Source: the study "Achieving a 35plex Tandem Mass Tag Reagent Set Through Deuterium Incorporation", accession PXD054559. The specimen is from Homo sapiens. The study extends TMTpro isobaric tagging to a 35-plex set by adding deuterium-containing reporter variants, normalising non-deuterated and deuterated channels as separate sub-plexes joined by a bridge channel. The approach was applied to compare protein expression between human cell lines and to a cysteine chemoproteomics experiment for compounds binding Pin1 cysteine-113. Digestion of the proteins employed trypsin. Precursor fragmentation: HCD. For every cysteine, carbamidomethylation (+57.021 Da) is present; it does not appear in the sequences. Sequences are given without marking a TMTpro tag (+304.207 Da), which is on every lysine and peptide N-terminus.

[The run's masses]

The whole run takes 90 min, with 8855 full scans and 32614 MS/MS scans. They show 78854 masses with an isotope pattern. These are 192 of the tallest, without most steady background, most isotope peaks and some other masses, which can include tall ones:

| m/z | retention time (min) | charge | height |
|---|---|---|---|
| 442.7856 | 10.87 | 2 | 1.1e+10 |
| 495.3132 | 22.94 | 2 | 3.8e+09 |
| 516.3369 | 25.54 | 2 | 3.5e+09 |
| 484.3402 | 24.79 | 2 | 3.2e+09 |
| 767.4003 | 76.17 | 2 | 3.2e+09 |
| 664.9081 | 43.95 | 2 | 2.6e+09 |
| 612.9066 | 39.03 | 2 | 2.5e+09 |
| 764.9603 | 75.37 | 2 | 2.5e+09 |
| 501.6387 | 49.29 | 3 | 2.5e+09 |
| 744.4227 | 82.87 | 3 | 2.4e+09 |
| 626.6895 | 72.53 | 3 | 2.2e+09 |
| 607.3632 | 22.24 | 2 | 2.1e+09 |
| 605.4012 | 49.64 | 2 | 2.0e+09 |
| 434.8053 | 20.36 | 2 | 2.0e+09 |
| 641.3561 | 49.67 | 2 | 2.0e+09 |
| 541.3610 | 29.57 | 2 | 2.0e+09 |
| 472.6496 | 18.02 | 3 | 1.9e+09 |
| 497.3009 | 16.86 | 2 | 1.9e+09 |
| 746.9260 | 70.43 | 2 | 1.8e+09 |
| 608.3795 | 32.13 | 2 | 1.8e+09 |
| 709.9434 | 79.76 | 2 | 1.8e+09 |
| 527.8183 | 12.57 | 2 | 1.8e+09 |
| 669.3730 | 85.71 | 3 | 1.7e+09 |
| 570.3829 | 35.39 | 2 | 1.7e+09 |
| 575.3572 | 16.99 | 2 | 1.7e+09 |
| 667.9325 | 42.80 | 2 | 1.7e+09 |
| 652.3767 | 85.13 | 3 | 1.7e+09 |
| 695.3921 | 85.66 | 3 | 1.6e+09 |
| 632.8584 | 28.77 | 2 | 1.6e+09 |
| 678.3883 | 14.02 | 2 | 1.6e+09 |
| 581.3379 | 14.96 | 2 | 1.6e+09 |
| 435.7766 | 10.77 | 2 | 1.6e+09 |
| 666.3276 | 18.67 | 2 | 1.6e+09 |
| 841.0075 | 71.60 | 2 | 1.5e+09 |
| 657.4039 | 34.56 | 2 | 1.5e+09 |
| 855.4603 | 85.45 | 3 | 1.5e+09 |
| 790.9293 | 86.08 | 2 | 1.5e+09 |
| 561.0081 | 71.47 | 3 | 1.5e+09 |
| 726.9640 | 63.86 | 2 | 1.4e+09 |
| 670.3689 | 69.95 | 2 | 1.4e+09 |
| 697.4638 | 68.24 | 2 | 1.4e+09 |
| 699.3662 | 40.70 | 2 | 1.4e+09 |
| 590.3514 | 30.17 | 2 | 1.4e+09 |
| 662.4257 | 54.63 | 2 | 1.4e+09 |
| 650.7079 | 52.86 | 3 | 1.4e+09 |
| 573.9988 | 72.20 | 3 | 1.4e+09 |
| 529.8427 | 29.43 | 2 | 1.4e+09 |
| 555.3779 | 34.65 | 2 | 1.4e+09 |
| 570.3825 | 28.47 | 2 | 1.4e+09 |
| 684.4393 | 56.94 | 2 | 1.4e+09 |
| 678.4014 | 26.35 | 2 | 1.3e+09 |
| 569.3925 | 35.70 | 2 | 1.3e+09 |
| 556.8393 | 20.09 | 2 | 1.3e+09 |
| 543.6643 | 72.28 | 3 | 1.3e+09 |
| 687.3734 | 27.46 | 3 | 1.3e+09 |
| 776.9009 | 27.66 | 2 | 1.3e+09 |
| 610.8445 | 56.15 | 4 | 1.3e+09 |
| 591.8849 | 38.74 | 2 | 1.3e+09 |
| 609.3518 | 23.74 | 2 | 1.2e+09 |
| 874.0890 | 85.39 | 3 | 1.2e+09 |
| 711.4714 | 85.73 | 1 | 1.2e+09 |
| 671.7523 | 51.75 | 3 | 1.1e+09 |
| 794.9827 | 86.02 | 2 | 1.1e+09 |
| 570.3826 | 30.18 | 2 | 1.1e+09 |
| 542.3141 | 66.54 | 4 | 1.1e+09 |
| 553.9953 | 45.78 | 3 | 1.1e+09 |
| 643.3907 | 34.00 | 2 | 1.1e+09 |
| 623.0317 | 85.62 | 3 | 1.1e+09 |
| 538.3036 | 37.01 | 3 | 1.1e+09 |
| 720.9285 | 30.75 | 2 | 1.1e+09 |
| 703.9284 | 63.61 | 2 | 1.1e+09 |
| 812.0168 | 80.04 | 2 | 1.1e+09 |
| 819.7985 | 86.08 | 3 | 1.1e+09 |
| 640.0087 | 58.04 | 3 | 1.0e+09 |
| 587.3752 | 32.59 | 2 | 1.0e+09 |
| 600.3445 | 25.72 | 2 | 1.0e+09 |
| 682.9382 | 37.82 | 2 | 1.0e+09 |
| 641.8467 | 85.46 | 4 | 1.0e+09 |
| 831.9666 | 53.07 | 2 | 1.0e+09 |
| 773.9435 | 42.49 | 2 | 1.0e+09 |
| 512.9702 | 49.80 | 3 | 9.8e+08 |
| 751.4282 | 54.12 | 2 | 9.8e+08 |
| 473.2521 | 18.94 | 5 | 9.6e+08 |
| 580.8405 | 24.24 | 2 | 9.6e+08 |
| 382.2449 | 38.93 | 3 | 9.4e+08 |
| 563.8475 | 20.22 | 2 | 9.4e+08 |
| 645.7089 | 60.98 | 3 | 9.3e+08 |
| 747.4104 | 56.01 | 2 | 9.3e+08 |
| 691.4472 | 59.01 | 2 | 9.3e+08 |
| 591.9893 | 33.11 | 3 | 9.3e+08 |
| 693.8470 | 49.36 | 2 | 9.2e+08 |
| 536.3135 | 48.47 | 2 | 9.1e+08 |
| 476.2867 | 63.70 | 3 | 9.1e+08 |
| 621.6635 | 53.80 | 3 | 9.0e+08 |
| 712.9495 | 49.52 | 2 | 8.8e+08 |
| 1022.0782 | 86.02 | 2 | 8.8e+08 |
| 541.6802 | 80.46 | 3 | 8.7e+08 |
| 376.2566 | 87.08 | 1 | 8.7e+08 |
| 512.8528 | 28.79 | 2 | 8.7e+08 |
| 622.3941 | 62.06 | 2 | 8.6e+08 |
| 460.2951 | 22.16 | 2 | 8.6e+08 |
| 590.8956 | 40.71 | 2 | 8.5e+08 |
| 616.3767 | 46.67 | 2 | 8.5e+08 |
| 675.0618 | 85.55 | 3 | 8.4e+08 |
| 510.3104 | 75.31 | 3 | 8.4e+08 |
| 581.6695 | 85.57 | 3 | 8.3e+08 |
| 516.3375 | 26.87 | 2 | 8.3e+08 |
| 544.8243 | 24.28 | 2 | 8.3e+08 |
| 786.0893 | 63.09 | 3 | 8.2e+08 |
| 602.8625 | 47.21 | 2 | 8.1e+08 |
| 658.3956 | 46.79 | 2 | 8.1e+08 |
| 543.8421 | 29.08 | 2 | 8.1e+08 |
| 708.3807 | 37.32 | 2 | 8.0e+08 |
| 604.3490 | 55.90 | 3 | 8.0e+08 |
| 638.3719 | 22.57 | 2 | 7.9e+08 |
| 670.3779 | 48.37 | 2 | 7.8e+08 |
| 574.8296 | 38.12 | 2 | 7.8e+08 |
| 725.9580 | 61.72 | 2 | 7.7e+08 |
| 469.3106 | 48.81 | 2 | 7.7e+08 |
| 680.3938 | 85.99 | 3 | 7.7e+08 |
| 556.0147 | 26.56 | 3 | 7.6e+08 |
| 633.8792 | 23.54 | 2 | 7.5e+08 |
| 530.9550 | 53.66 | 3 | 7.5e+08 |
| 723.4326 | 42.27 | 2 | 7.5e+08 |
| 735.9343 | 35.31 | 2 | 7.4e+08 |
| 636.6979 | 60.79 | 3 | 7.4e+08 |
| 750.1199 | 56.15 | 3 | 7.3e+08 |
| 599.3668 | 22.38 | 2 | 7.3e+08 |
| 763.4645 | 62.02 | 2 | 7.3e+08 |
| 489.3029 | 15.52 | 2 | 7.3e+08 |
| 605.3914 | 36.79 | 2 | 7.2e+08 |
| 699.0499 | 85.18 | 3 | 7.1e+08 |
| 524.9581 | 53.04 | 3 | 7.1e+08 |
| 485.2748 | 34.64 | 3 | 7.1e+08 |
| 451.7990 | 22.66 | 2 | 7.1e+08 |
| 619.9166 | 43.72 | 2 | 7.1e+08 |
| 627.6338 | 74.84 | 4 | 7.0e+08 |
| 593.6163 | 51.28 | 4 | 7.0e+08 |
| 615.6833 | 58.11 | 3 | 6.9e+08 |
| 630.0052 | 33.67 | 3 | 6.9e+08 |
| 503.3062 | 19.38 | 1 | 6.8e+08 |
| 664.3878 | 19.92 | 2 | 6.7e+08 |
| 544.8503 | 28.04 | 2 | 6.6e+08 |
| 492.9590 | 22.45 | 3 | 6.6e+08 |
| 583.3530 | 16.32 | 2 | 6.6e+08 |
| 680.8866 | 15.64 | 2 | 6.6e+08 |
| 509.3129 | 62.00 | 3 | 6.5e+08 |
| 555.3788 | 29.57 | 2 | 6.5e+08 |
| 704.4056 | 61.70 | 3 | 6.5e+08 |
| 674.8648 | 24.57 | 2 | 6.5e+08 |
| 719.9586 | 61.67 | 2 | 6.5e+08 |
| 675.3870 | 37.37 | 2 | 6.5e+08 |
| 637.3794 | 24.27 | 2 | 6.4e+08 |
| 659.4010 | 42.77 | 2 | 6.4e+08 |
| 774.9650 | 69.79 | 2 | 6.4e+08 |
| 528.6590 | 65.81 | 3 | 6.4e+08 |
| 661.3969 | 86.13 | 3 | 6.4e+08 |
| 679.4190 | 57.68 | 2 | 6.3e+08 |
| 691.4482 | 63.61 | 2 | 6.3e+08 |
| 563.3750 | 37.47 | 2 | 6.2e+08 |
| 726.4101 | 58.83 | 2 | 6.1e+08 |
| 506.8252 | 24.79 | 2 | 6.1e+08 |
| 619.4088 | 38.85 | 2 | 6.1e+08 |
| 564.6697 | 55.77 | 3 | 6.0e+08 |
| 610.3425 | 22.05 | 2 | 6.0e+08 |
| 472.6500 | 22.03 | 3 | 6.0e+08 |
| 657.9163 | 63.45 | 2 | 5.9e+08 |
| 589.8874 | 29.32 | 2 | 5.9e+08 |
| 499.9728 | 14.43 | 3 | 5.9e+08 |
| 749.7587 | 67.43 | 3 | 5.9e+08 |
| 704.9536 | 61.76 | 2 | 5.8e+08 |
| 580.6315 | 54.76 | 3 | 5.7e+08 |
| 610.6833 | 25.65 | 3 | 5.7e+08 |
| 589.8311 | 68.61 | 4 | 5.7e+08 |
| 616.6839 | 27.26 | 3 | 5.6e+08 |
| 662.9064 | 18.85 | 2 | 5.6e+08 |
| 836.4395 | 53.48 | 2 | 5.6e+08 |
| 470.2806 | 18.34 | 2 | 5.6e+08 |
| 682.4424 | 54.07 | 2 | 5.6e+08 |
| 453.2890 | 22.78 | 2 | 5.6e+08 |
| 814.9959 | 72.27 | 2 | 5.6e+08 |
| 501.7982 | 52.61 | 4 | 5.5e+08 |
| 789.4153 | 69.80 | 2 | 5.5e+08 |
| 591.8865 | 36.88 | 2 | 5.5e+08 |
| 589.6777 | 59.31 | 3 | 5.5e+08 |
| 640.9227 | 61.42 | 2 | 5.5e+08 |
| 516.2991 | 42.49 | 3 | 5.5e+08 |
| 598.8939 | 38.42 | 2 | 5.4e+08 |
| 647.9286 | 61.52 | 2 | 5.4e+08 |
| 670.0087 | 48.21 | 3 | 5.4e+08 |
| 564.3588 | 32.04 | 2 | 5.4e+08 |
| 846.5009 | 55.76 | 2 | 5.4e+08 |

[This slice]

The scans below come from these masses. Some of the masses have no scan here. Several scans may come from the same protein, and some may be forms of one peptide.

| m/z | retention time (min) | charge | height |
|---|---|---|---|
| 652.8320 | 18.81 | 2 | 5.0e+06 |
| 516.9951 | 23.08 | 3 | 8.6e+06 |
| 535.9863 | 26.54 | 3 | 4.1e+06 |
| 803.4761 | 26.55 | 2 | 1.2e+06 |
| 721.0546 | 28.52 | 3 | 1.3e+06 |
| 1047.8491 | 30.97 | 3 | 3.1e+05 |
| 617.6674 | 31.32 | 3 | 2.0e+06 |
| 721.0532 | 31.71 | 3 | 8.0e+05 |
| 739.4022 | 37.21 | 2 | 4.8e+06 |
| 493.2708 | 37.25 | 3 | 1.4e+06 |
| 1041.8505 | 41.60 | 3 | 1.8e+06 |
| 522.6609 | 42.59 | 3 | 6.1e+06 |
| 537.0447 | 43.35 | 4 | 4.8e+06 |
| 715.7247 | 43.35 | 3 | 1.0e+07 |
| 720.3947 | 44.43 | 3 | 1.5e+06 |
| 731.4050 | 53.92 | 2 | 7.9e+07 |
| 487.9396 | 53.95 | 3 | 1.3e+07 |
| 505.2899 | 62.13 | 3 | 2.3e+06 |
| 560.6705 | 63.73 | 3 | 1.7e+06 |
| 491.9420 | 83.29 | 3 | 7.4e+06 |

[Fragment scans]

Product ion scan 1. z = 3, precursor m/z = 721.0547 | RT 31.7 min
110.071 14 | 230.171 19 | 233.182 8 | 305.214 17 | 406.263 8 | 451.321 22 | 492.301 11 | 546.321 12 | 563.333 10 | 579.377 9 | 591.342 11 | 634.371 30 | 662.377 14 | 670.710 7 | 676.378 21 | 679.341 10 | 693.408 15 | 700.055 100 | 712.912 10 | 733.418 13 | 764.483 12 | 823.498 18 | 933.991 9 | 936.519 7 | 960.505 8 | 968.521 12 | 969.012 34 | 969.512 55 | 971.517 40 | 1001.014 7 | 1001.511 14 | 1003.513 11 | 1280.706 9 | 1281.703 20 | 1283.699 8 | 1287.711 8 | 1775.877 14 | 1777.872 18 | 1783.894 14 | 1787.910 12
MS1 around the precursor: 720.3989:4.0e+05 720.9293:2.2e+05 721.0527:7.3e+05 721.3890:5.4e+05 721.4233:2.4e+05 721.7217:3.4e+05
First choice: TNAAAM[Oxidation]NMGRPFQK (prob. 75%); TNAAAMNM[Oxidation]GRPFQK (prob. 20%)
Positional isomers that this scan does not fully resolve.
What each peak is (first sequence):
305.214 → whole tag
406.263 → b(1)
451.321 → y(1)
579.377 → y(2)
591.342 → b(3)
662.377 → b(4)
733.418 → b(5)
823.498 → y(4)
1281.703 → y(8)

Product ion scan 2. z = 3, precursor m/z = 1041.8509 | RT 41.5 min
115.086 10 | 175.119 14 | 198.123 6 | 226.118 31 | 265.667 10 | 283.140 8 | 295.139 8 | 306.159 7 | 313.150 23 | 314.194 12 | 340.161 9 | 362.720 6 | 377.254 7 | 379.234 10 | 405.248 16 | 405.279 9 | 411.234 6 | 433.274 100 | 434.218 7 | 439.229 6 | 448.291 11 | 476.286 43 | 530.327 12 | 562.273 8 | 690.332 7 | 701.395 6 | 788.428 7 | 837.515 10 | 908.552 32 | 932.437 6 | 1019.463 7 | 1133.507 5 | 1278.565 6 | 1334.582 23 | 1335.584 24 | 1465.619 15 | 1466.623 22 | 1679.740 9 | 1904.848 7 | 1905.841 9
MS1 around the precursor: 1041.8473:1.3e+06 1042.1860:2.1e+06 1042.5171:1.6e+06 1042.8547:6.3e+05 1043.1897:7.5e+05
First choice: QPPPLAPQSPQGGVMGGSNSNQQQQMR (prob. 99%)
What each peak is:
175.119 → y(1)
198.123 → internal-PQ-CO
226.118 → internal-PQ
283.140 → internal-PQG
295.139 → internal-PQS-H2O
306.159 → y(2)
313.150 → internal-PQS
340.161 → internal-PQGG
379.234 → internal-PPLA
405.248 → internal-PPPL
405.279 → a(1)
433.274 → b(1)
434.218 → y(3)
439.229 → internal-PQGGV
476.286 → internal-PPPLA
530.327 → b(2)
562.273 → y(4)
690.332 → y(5)
837.515 → b(5)
908.552 → b(6)
932.437 → y(7)
1019.463 → y(8)
1133.507 → y(9)
1334.582 → y(12)
1335.584 → y(12) M+1
1465.619 → y(13)
1466.623 → y(13) M+1

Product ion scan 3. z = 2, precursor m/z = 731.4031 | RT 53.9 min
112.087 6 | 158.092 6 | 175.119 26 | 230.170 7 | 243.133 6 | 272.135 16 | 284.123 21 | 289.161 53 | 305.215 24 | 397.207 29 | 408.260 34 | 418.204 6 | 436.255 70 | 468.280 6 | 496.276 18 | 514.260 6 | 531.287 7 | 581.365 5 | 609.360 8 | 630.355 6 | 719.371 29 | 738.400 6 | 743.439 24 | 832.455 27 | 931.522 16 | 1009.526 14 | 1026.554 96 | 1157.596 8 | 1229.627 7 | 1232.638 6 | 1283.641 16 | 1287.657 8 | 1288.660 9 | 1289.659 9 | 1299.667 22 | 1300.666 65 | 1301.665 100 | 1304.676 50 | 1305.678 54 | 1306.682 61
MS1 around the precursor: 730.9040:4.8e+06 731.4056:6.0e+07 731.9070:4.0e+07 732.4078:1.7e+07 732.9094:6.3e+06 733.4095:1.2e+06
First choice: MPGELVLENR (prob. 99%)
What each peak is:
112.087 → imm. R-NH3
158.092 → y(1)-NH3
175.119 → y(1)
243.133 → internal-EL
272.135 → y(2)-NH3
284.123 → internal-PGE
289.161 → y(2)
305.215 → whole tag
397.207 → internal-PGEL
408.260 → a(1)
418.204 → y(3)
436.255 → b(1)
496.276 → internal-PGELV
514.260 → y(4)-NH3
531.287 → y(4)
609.360 → internal-PGELVL
630.355 → y(5)
719.371 → b(4)
743.439 → y(6)
832.455 → b(5)
931.522 → b(6)
1009.526 → y(9)-NH3
1026.554 → y(9)

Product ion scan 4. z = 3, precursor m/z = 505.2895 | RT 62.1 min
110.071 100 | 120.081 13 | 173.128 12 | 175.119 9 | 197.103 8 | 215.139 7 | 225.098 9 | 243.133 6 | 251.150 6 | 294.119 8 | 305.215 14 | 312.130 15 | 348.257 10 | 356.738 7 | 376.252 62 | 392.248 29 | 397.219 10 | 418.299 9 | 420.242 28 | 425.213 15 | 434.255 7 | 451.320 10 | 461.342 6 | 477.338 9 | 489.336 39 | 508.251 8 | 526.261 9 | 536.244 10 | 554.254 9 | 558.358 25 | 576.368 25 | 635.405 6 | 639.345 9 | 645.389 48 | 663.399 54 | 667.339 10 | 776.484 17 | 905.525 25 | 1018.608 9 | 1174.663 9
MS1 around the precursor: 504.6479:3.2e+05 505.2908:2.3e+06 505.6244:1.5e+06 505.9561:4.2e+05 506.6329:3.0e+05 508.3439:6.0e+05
First choice: TGLSLEVATYR (prob. 98%)
What each peak is:
175.119 → y(1)
305.215 → whole tag
558.358 → b(3)-H2O
576.368 → b(3)
635.405 → a(4)
645.389 → b(4)-H2O
663.399 → b(4)
776.484 → b(5)
905.525 → b(6)

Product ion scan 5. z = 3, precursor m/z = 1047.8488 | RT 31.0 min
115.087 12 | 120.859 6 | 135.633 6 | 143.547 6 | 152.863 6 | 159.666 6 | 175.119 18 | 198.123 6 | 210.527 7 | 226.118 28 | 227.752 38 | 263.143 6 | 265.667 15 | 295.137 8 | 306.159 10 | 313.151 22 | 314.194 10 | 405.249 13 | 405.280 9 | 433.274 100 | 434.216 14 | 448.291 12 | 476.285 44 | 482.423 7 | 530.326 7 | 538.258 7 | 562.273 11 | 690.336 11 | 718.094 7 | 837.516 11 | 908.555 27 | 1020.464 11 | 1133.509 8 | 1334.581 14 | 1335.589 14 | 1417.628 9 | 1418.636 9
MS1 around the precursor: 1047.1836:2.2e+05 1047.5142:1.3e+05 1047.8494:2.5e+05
First choice: QPPPLAPQSPQGGVM[Oxidation]GGSNSNQQQQMR picked at isotope +2 (prob. 85%)
What each peak is:
175.119 → y(1)
198.123 → internal-PQ-CO
226.118 → internal-PQ
295.137 → internal-PQS-H2O
306.159 → y(2)
313.151 → internal-PQS
405.249 → internal-PPPL
405.280 → a(1)
433.274 → b(1)
434.216 → y(3)
476.285 → internal-PPPLA
530.326 → b(2)
538.258 → internal-PQSPQ
562.273 → y(4)
690.336 → y(5)
837.516 → b(5)
908.555 → b(6)
1133.509 → y(9)
1334.581 → y(12)
1335.589 → y(12) M+1
1417.628 → y(13)-CH4SO
1418.636 → y(13)-CH4SO M+1

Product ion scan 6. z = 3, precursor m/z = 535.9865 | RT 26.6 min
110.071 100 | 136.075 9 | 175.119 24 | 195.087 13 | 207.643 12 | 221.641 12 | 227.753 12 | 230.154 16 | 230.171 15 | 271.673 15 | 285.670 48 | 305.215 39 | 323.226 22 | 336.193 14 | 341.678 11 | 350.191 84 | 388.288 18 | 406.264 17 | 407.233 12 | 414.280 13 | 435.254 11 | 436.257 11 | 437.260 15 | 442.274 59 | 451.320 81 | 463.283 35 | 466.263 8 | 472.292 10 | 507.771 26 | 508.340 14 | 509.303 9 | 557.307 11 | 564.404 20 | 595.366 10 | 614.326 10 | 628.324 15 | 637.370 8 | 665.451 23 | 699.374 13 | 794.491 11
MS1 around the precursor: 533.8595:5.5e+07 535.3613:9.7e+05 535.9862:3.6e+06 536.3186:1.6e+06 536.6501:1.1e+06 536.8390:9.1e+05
First choice: HQELETLK (prob. 99%)
What each peak is:
110.071 → imm. H
221.641 → b(1)++
285.670 → b(2)++
305.215 → whole tag
341.678 → b(3)-NH3++
350.191 → b(3)++
414.280 → a(1)
442.274 → b(1)
451.320 → y(1)
564.404 → y(2)
665.451 → y(3)
699.374 → b(3)
794.491 → y(4)

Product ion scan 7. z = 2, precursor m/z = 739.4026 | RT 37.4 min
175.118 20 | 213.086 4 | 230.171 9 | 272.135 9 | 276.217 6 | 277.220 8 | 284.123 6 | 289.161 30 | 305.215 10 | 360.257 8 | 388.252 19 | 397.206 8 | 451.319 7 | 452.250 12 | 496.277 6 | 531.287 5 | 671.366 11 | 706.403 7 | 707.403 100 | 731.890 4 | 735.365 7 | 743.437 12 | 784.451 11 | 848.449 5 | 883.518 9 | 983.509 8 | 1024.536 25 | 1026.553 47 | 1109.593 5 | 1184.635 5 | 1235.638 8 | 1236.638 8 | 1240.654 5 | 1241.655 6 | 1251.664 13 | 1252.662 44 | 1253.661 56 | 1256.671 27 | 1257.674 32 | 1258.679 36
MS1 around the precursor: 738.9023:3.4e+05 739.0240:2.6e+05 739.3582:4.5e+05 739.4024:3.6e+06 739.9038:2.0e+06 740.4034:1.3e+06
Compared with scan 3, the neutral mass is about 16.00 Da heavier. The peaks in common include scan 3's y(1), y(2), y(4), y(6) and y(9). Moved by the same mass: that scan's b(1) to 452.250, b(4) to 735.365, b(5) to 848.449.
First choice: M[Oxidation]PGELVLENR (prob. 99%)
What each peak is:
175.118 → y(1)
272.135 → y(2)-NH3
284.123 → internal-PGE
289.161 → y(2)
305.215 → whole tag
397.206 → internal-PGEL
452.250 → b(1)
496.277 → internal-PGELV
531.287 → y(4)
671.366 → b(4)-CH4SO
707.403 → precursor-CH4SO++
735.365 → b(4)
743.437 → y(6)
784.451 → b(5)-CH4SO
848.449 → b(5)
883.518 → b(6)-CH4SO
1026.553 → y(9)

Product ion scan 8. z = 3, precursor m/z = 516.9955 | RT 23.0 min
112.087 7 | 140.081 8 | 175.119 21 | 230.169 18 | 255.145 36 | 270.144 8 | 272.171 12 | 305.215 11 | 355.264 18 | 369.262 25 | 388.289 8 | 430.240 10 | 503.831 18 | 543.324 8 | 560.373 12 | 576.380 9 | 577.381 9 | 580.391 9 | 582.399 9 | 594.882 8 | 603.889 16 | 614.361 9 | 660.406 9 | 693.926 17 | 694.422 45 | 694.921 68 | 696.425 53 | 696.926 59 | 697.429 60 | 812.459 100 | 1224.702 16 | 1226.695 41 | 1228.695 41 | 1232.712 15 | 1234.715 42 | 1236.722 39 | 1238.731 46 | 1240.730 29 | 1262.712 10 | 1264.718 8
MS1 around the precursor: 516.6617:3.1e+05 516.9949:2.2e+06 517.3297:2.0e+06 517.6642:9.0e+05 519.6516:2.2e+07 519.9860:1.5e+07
First choice: KPTALSAPR (prob. 99%)
What each peak is:
112.087 → imm. R-NH3
175.119 → y(1)
255.145 → y(2)-NH3
270.144 → internal-PTA
272.171 → y(2)
305.215 → whole tag
369.262 → b(1)++
430.240 → y(4)
503.831 → b(4)++
543.324 → y(5)
560.373 → b(5)++
594.882 → b(6)-H2O++
603.889 → b(6)++
614.361 → y(6)
812.459 → y(8)

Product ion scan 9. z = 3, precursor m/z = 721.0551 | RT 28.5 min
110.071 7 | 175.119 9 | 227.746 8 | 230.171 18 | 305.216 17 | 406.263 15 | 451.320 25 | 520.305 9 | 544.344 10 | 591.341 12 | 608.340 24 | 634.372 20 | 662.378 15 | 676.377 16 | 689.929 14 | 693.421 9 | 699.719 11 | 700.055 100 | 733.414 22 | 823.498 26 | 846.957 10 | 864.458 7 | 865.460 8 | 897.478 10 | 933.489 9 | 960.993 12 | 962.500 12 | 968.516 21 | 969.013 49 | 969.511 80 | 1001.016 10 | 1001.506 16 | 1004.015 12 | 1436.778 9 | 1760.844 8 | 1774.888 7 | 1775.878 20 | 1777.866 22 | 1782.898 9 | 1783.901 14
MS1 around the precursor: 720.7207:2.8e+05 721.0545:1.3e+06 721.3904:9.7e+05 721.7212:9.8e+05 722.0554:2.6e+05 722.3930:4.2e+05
First choice: TNAAAMNM[Oxidation]GRPFQK (prob. 95%)
What each peak is:
305.216 → whole tag
406.263 → b(1)
451.320 → y(1)
520.305 → b(2)
591.341 → b(3)
662.378 → b(4)
699.719 → precursor-CH4SO+++
733.414 → b(5)
823.498 → y(4)
864.458 → b(6)
865.460 → b(6) M+1

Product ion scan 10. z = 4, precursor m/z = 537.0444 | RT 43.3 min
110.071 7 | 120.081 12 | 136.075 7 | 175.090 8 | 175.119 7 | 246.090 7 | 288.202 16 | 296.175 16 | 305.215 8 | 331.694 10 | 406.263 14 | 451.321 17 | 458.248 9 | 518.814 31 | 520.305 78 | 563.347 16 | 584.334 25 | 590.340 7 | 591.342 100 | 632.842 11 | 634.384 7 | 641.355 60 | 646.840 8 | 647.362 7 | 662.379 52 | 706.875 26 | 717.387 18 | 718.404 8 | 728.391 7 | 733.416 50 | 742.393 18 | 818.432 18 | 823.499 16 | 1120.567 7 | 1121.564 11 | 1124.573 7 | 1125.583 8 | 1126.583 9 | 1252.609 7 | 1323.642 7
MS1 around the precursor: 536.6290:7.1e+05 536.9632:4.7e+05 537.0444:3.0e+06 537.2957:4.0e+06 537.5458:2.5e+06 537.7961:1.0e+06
Compared with scan 9, the neutral mass is about 15.99 Da lighter. Recurring here: that scan's b(1), b(2), b(3), b(4), b(5), y(1) and y(4).
First choice: TNAAAMNMGRPFQK (prob. 99%)
What each peak is:
120.081 → imm. F
246.090 → internal-MN
305.215 → whole tag
406.263 → b(1)
451.321 → y(1)
458.248 → internal-GRPF
518.814 → y(6)++
520.305 → b(2)
563.347 → a(3)
584.334 → y(7)++
591.342 → b(3)
632.842 → y(8)-NH3++
634.384 → a(4)
641.355 → y(8)++
662.379 → b(4)
706.875 → y(9)++
733.416 → b(5)
742.393 → y(10)++
823.499 → y(4)

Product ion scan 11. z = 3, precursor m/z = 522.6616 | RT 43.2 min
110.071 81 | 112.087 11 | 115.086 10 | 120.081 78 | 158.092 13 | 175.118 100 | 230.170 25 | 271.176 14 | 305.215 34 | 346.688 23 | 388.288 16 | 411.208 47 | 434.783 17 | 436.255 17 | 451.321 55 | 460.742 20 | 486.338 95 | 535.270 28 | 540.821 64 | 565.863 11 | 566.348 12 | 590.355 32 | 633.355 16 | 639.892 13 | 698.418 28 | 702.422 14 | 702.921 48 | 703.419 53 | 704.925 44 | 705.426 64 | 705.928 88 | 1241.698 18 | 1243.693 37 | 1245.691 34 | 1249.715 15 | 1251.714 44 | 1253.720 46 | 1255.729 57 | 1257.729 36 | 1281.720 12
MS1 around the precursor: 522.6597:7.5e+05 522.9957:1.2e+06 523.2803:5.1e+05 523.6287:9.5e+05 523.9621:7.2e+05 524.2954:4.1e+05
First choice: MKPDVVLR (prob. 99%)
What each peak is:
112.087 → imm. R-NH3
158.092 → y(1)-NH3
175.118 → y(1)
271.176 → y(2)-NH3
305.215 → whole tag
434.783 → b(2)++
436.255 → b(1)
486.338 → y(4)
540.821 → b(4)++
565.863 → y(7)++
590.355 → b(5)++
639.892 → b(6)++
698.418 → y(6)

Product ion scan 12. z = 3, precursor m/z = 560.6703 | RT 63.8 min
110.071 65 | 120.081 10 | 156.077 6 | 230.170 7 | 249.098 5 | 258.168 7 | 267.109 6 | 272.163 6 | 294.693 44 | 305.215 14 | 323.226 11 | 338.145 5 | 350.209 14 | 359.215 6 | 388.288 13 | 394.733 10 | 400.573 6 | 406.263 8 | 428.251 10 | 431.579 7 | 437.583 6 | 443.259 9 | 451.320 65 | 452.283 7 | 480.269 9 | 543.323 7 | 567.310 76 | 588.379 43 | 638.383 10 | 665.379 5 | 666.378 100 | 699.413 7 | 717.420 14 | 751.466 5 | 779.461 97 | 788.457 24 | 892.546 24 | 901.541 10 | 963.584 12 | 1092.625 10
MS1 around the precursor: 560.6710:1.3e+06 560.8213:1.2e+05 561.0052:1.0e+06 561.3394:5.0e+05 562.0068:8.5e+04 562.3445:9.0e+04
First choice: FDVLLAEHK (prob. 99%)
What each peak is:
110.071 → imm. H
120.081 → imm. F
249.098 → internal-EH-H2O
267.109 → internal-EH
294.693 → y(2)++
305.215 → whole tag
338.145 → internal-AEH
350.209 → y(3)-H2O++
359.215 → y(3)++
394.733 → y(4)++
451.320 → y(1)
452.283 → b(1)
567.310 → b(2)
588.379 → y(2)
638.383 → a(3)
666.378 → b(3)
699.413 → y(3)-H2O
717.420 → y(3)
751.466 → a(4)
779.461 → b(4)
788.457 → y(4)
892.546 → b(5)
901.541 → y(5)
963.584 → b(6)
1092.625 → b(7)

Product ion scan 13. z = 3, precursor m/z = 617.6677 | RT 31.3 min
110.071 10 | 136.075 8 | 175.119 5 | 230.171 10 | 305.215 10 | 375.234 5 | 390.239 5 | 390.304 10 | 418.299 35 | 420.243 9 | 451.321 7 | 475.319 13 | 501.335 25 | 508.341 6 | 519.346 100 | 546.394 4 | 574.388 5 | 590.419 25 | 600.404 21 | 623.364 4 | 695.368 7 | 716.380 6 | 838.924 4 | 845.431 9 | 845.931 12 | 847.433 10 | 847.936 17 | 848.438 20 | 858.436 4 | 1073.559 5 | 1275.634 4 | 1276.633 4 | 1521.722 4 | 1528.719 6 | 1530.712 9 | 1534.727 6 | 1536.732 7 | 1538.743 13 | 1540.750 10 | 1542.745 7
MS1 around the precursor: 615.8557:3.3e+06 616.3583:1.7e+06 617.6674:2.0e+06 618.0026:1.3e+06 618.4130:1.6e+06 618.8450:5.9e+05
First choice: DFQYVDRDGK (prob. 90%)
What each peak is:
136.075 → imm. Y
305.215 → whole tag
390.239 → y(4)++
420.243 → b(1)
451.321 → y(1)
508.341 → y(2)
623.364 → y(3)
695.368 → b(3)
716.380 → y(9)++
858.436 → b(4)

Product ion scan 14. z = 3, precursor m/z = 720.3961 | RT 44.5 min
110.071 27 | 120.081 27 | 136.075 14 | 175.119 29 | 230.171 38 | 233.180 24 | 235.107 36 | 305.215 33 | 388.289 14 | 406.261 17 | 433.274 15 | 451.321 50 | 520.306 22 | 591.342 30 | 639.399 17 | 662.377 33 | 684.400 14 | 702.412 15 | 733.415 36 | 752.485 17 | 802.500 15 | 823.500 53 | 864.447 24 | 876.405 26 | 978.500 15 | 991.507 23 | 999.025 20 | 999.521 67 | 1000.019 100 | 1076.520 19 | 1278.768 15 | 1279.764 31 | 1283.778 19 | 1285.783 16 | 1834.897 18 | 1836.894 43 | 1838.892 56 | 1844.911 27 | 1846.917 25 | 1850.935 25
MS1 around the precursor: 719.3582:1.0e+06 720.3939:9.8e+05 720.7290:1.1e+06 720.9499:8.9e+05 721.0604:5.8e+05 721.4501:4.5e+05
Compared with scan 10, this peptide measures about 14.02 Da heavier. Shared peaks include scan 10's b(1), b(2), b(3), b(4), b(5), y(1) and y(4).
First choice: TNAAAMNMGR[Methyl]PFQK (prob. 85%)
What each peak is:
120.081 → imm. F
305.215 → whole tag
406.261 → b(1)
451.321 → y(1)
520.306 → b(2)
591.342 → b(3)
662.377 → b(4)
733.415 → b(5)
823.500 → y(4)
864.447 → b(6)
978.500 → b(7)

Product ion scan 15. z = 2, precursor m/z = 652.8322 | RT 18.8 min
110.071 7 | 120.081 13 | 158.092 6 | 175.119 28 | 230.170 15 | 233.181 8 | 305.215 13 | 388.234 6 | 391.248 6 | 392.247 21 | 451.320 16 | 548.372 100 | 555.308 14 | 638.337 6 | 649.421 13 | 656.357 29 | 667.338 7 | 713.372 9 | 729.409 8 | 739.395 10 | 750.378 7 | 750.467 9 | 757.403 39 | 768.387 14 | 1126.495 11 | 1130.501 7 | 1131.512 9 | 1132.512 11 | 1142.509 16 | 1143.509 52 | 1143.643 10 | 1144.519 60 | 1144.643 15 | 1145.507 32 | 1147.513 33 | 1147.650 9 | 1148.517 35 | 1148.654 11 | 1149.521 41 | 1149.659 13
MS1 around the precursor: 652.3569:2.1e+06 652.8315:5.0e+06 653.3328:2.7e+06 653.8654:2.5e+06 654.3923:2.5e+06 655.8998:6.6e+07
First choice: GMSSTFSQR (prob. 90%)
What each peak is:
120.081 → imm. F
158.092 → y(1)-NH3
175.119 → y(1)
305.215 → whole tag
638.337 → y(5)
667.338 → b(4)
750.378 → b(5)-H2O
768.387 → b(5)

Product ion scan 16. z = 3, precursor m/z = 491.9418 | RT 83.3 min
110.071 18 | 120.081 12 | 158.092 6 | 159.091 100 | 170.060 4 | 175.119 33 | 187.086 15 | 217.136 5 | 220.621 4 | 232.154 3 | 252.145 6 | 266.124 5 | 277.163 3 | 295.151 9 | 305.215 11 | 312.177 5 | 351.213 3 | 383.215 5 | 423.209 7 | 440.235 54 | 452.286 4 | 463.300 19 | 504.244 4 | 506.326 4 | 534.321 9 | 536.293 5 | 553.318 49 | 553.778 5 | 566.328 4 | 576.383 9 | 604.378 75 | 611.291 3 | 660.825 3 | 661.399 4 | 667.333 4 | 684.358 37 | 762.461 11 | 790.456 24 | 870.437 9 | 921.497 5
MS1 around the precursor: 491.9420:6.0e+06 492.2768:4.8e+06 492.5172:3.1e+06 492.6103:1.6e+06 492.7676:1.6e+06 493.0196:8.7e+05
First choice: WLWMLGAHR (prob. 99%)
What each peak is:
110.071 → imm. H
158.092 → y(1)-NH3
159.091 → imm. W
175.119 → y(1)
220.621 → y(4)++
266.124 → internal-GAH
277.163 → y(5)++
295.151 → y(2)-NH3
305.215 → whole tag
312.177 → y(2)
383.215 → y(3)
423.209 → y(4)-NH3
440.235 → y(4)
463.300 → a(1)
536.293 → y(5)-NH3
553.318 → y(5)
576.383 → a(2)
604.378 → b(2)
667.333 → y(6)-NH3
684.358 → y(6)
762.461 → a(3)
790.456 → b(3)
870.437 → y(7)
921.497 → b(4)

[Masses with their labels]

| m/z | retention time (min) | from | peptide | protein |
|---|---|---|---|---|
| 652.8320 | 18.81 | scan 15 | GMSSTFSQR | TSSC4 |
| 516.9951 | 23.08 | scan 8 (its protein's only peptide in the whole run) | KPTALSAPR | MOB3A (rests on one peptide) |
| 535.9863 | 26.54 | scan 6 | HQELETLK | VPS16 |
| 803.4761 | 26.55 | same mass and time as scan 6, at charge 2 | HQELETLK | VPS16 |
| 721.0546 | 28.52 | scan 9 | TNAAAMNM[Oxidation]GRPFQK | LARP4 |
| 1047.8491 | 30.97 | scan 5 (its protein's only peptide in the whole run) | QPPPLAPQSPQGGVM[Oxidation]GGSNSNQQQQMR picked at isotope +2 | YAP1 (rests on one peptide) |
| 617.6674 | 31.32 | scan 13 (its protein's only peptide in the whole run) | DFQYVDRDGK | EPN1 (rests on one peptide) |
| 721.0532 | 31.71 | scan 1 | TNAAAM[Oxidation]NMGRPFQK (site uncertain) | LARP4 |
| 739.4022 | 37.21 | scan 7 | M[Oxidation]PGELVLENR | LARP4 |
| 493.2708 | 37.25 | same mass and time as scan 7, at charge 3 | M[Oxidation]PGELVLENR | LARP4 |
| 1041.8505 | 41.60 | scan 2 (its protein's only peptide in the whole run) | QPPPLAPQSPQGGVMGGSNSNQQQQMR | YAP1 (rests on one peptide) |
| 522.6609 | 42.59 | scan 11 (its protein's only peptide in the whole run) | MKPDVVLR | ZZEF1 (rests on one peptide) |
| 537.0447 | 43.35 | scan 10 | TNAAAMNMGRPFQK | LARP4 |
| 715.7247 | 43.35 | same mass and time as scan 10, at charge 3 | TNAAAMNMGRPFQK | LARP4 |
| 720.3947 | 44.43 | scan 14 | TNAAAMNMGR[Methyl]PFQK | LARP4 |
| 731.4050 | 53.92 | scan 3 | MPGELVLENR | LARP4 |
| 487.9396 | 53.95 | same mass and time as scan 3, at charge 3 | MPGELVLENR | LARP4 |
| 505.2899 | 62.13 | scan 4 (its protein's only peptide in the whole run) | TGLSLEVATYR | SYNM (rests on one peptide) |
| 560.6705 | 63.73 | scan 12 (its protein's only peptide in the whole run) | FDVLLAEHK | ATXN7 (or a close relative) (rests on one peptide) |
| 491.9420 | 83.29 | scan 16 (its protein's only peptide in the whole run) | WLWMLGAHR | TYW1 (rests on one peptide) |

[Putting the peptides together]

- Scans 1, 3, 7, 9, 10 and 14: 2 peptides of La-related protein 4 (LARP4, Q71RC2). These scans cover residues 359-372 and 494-503 of its 724 residues.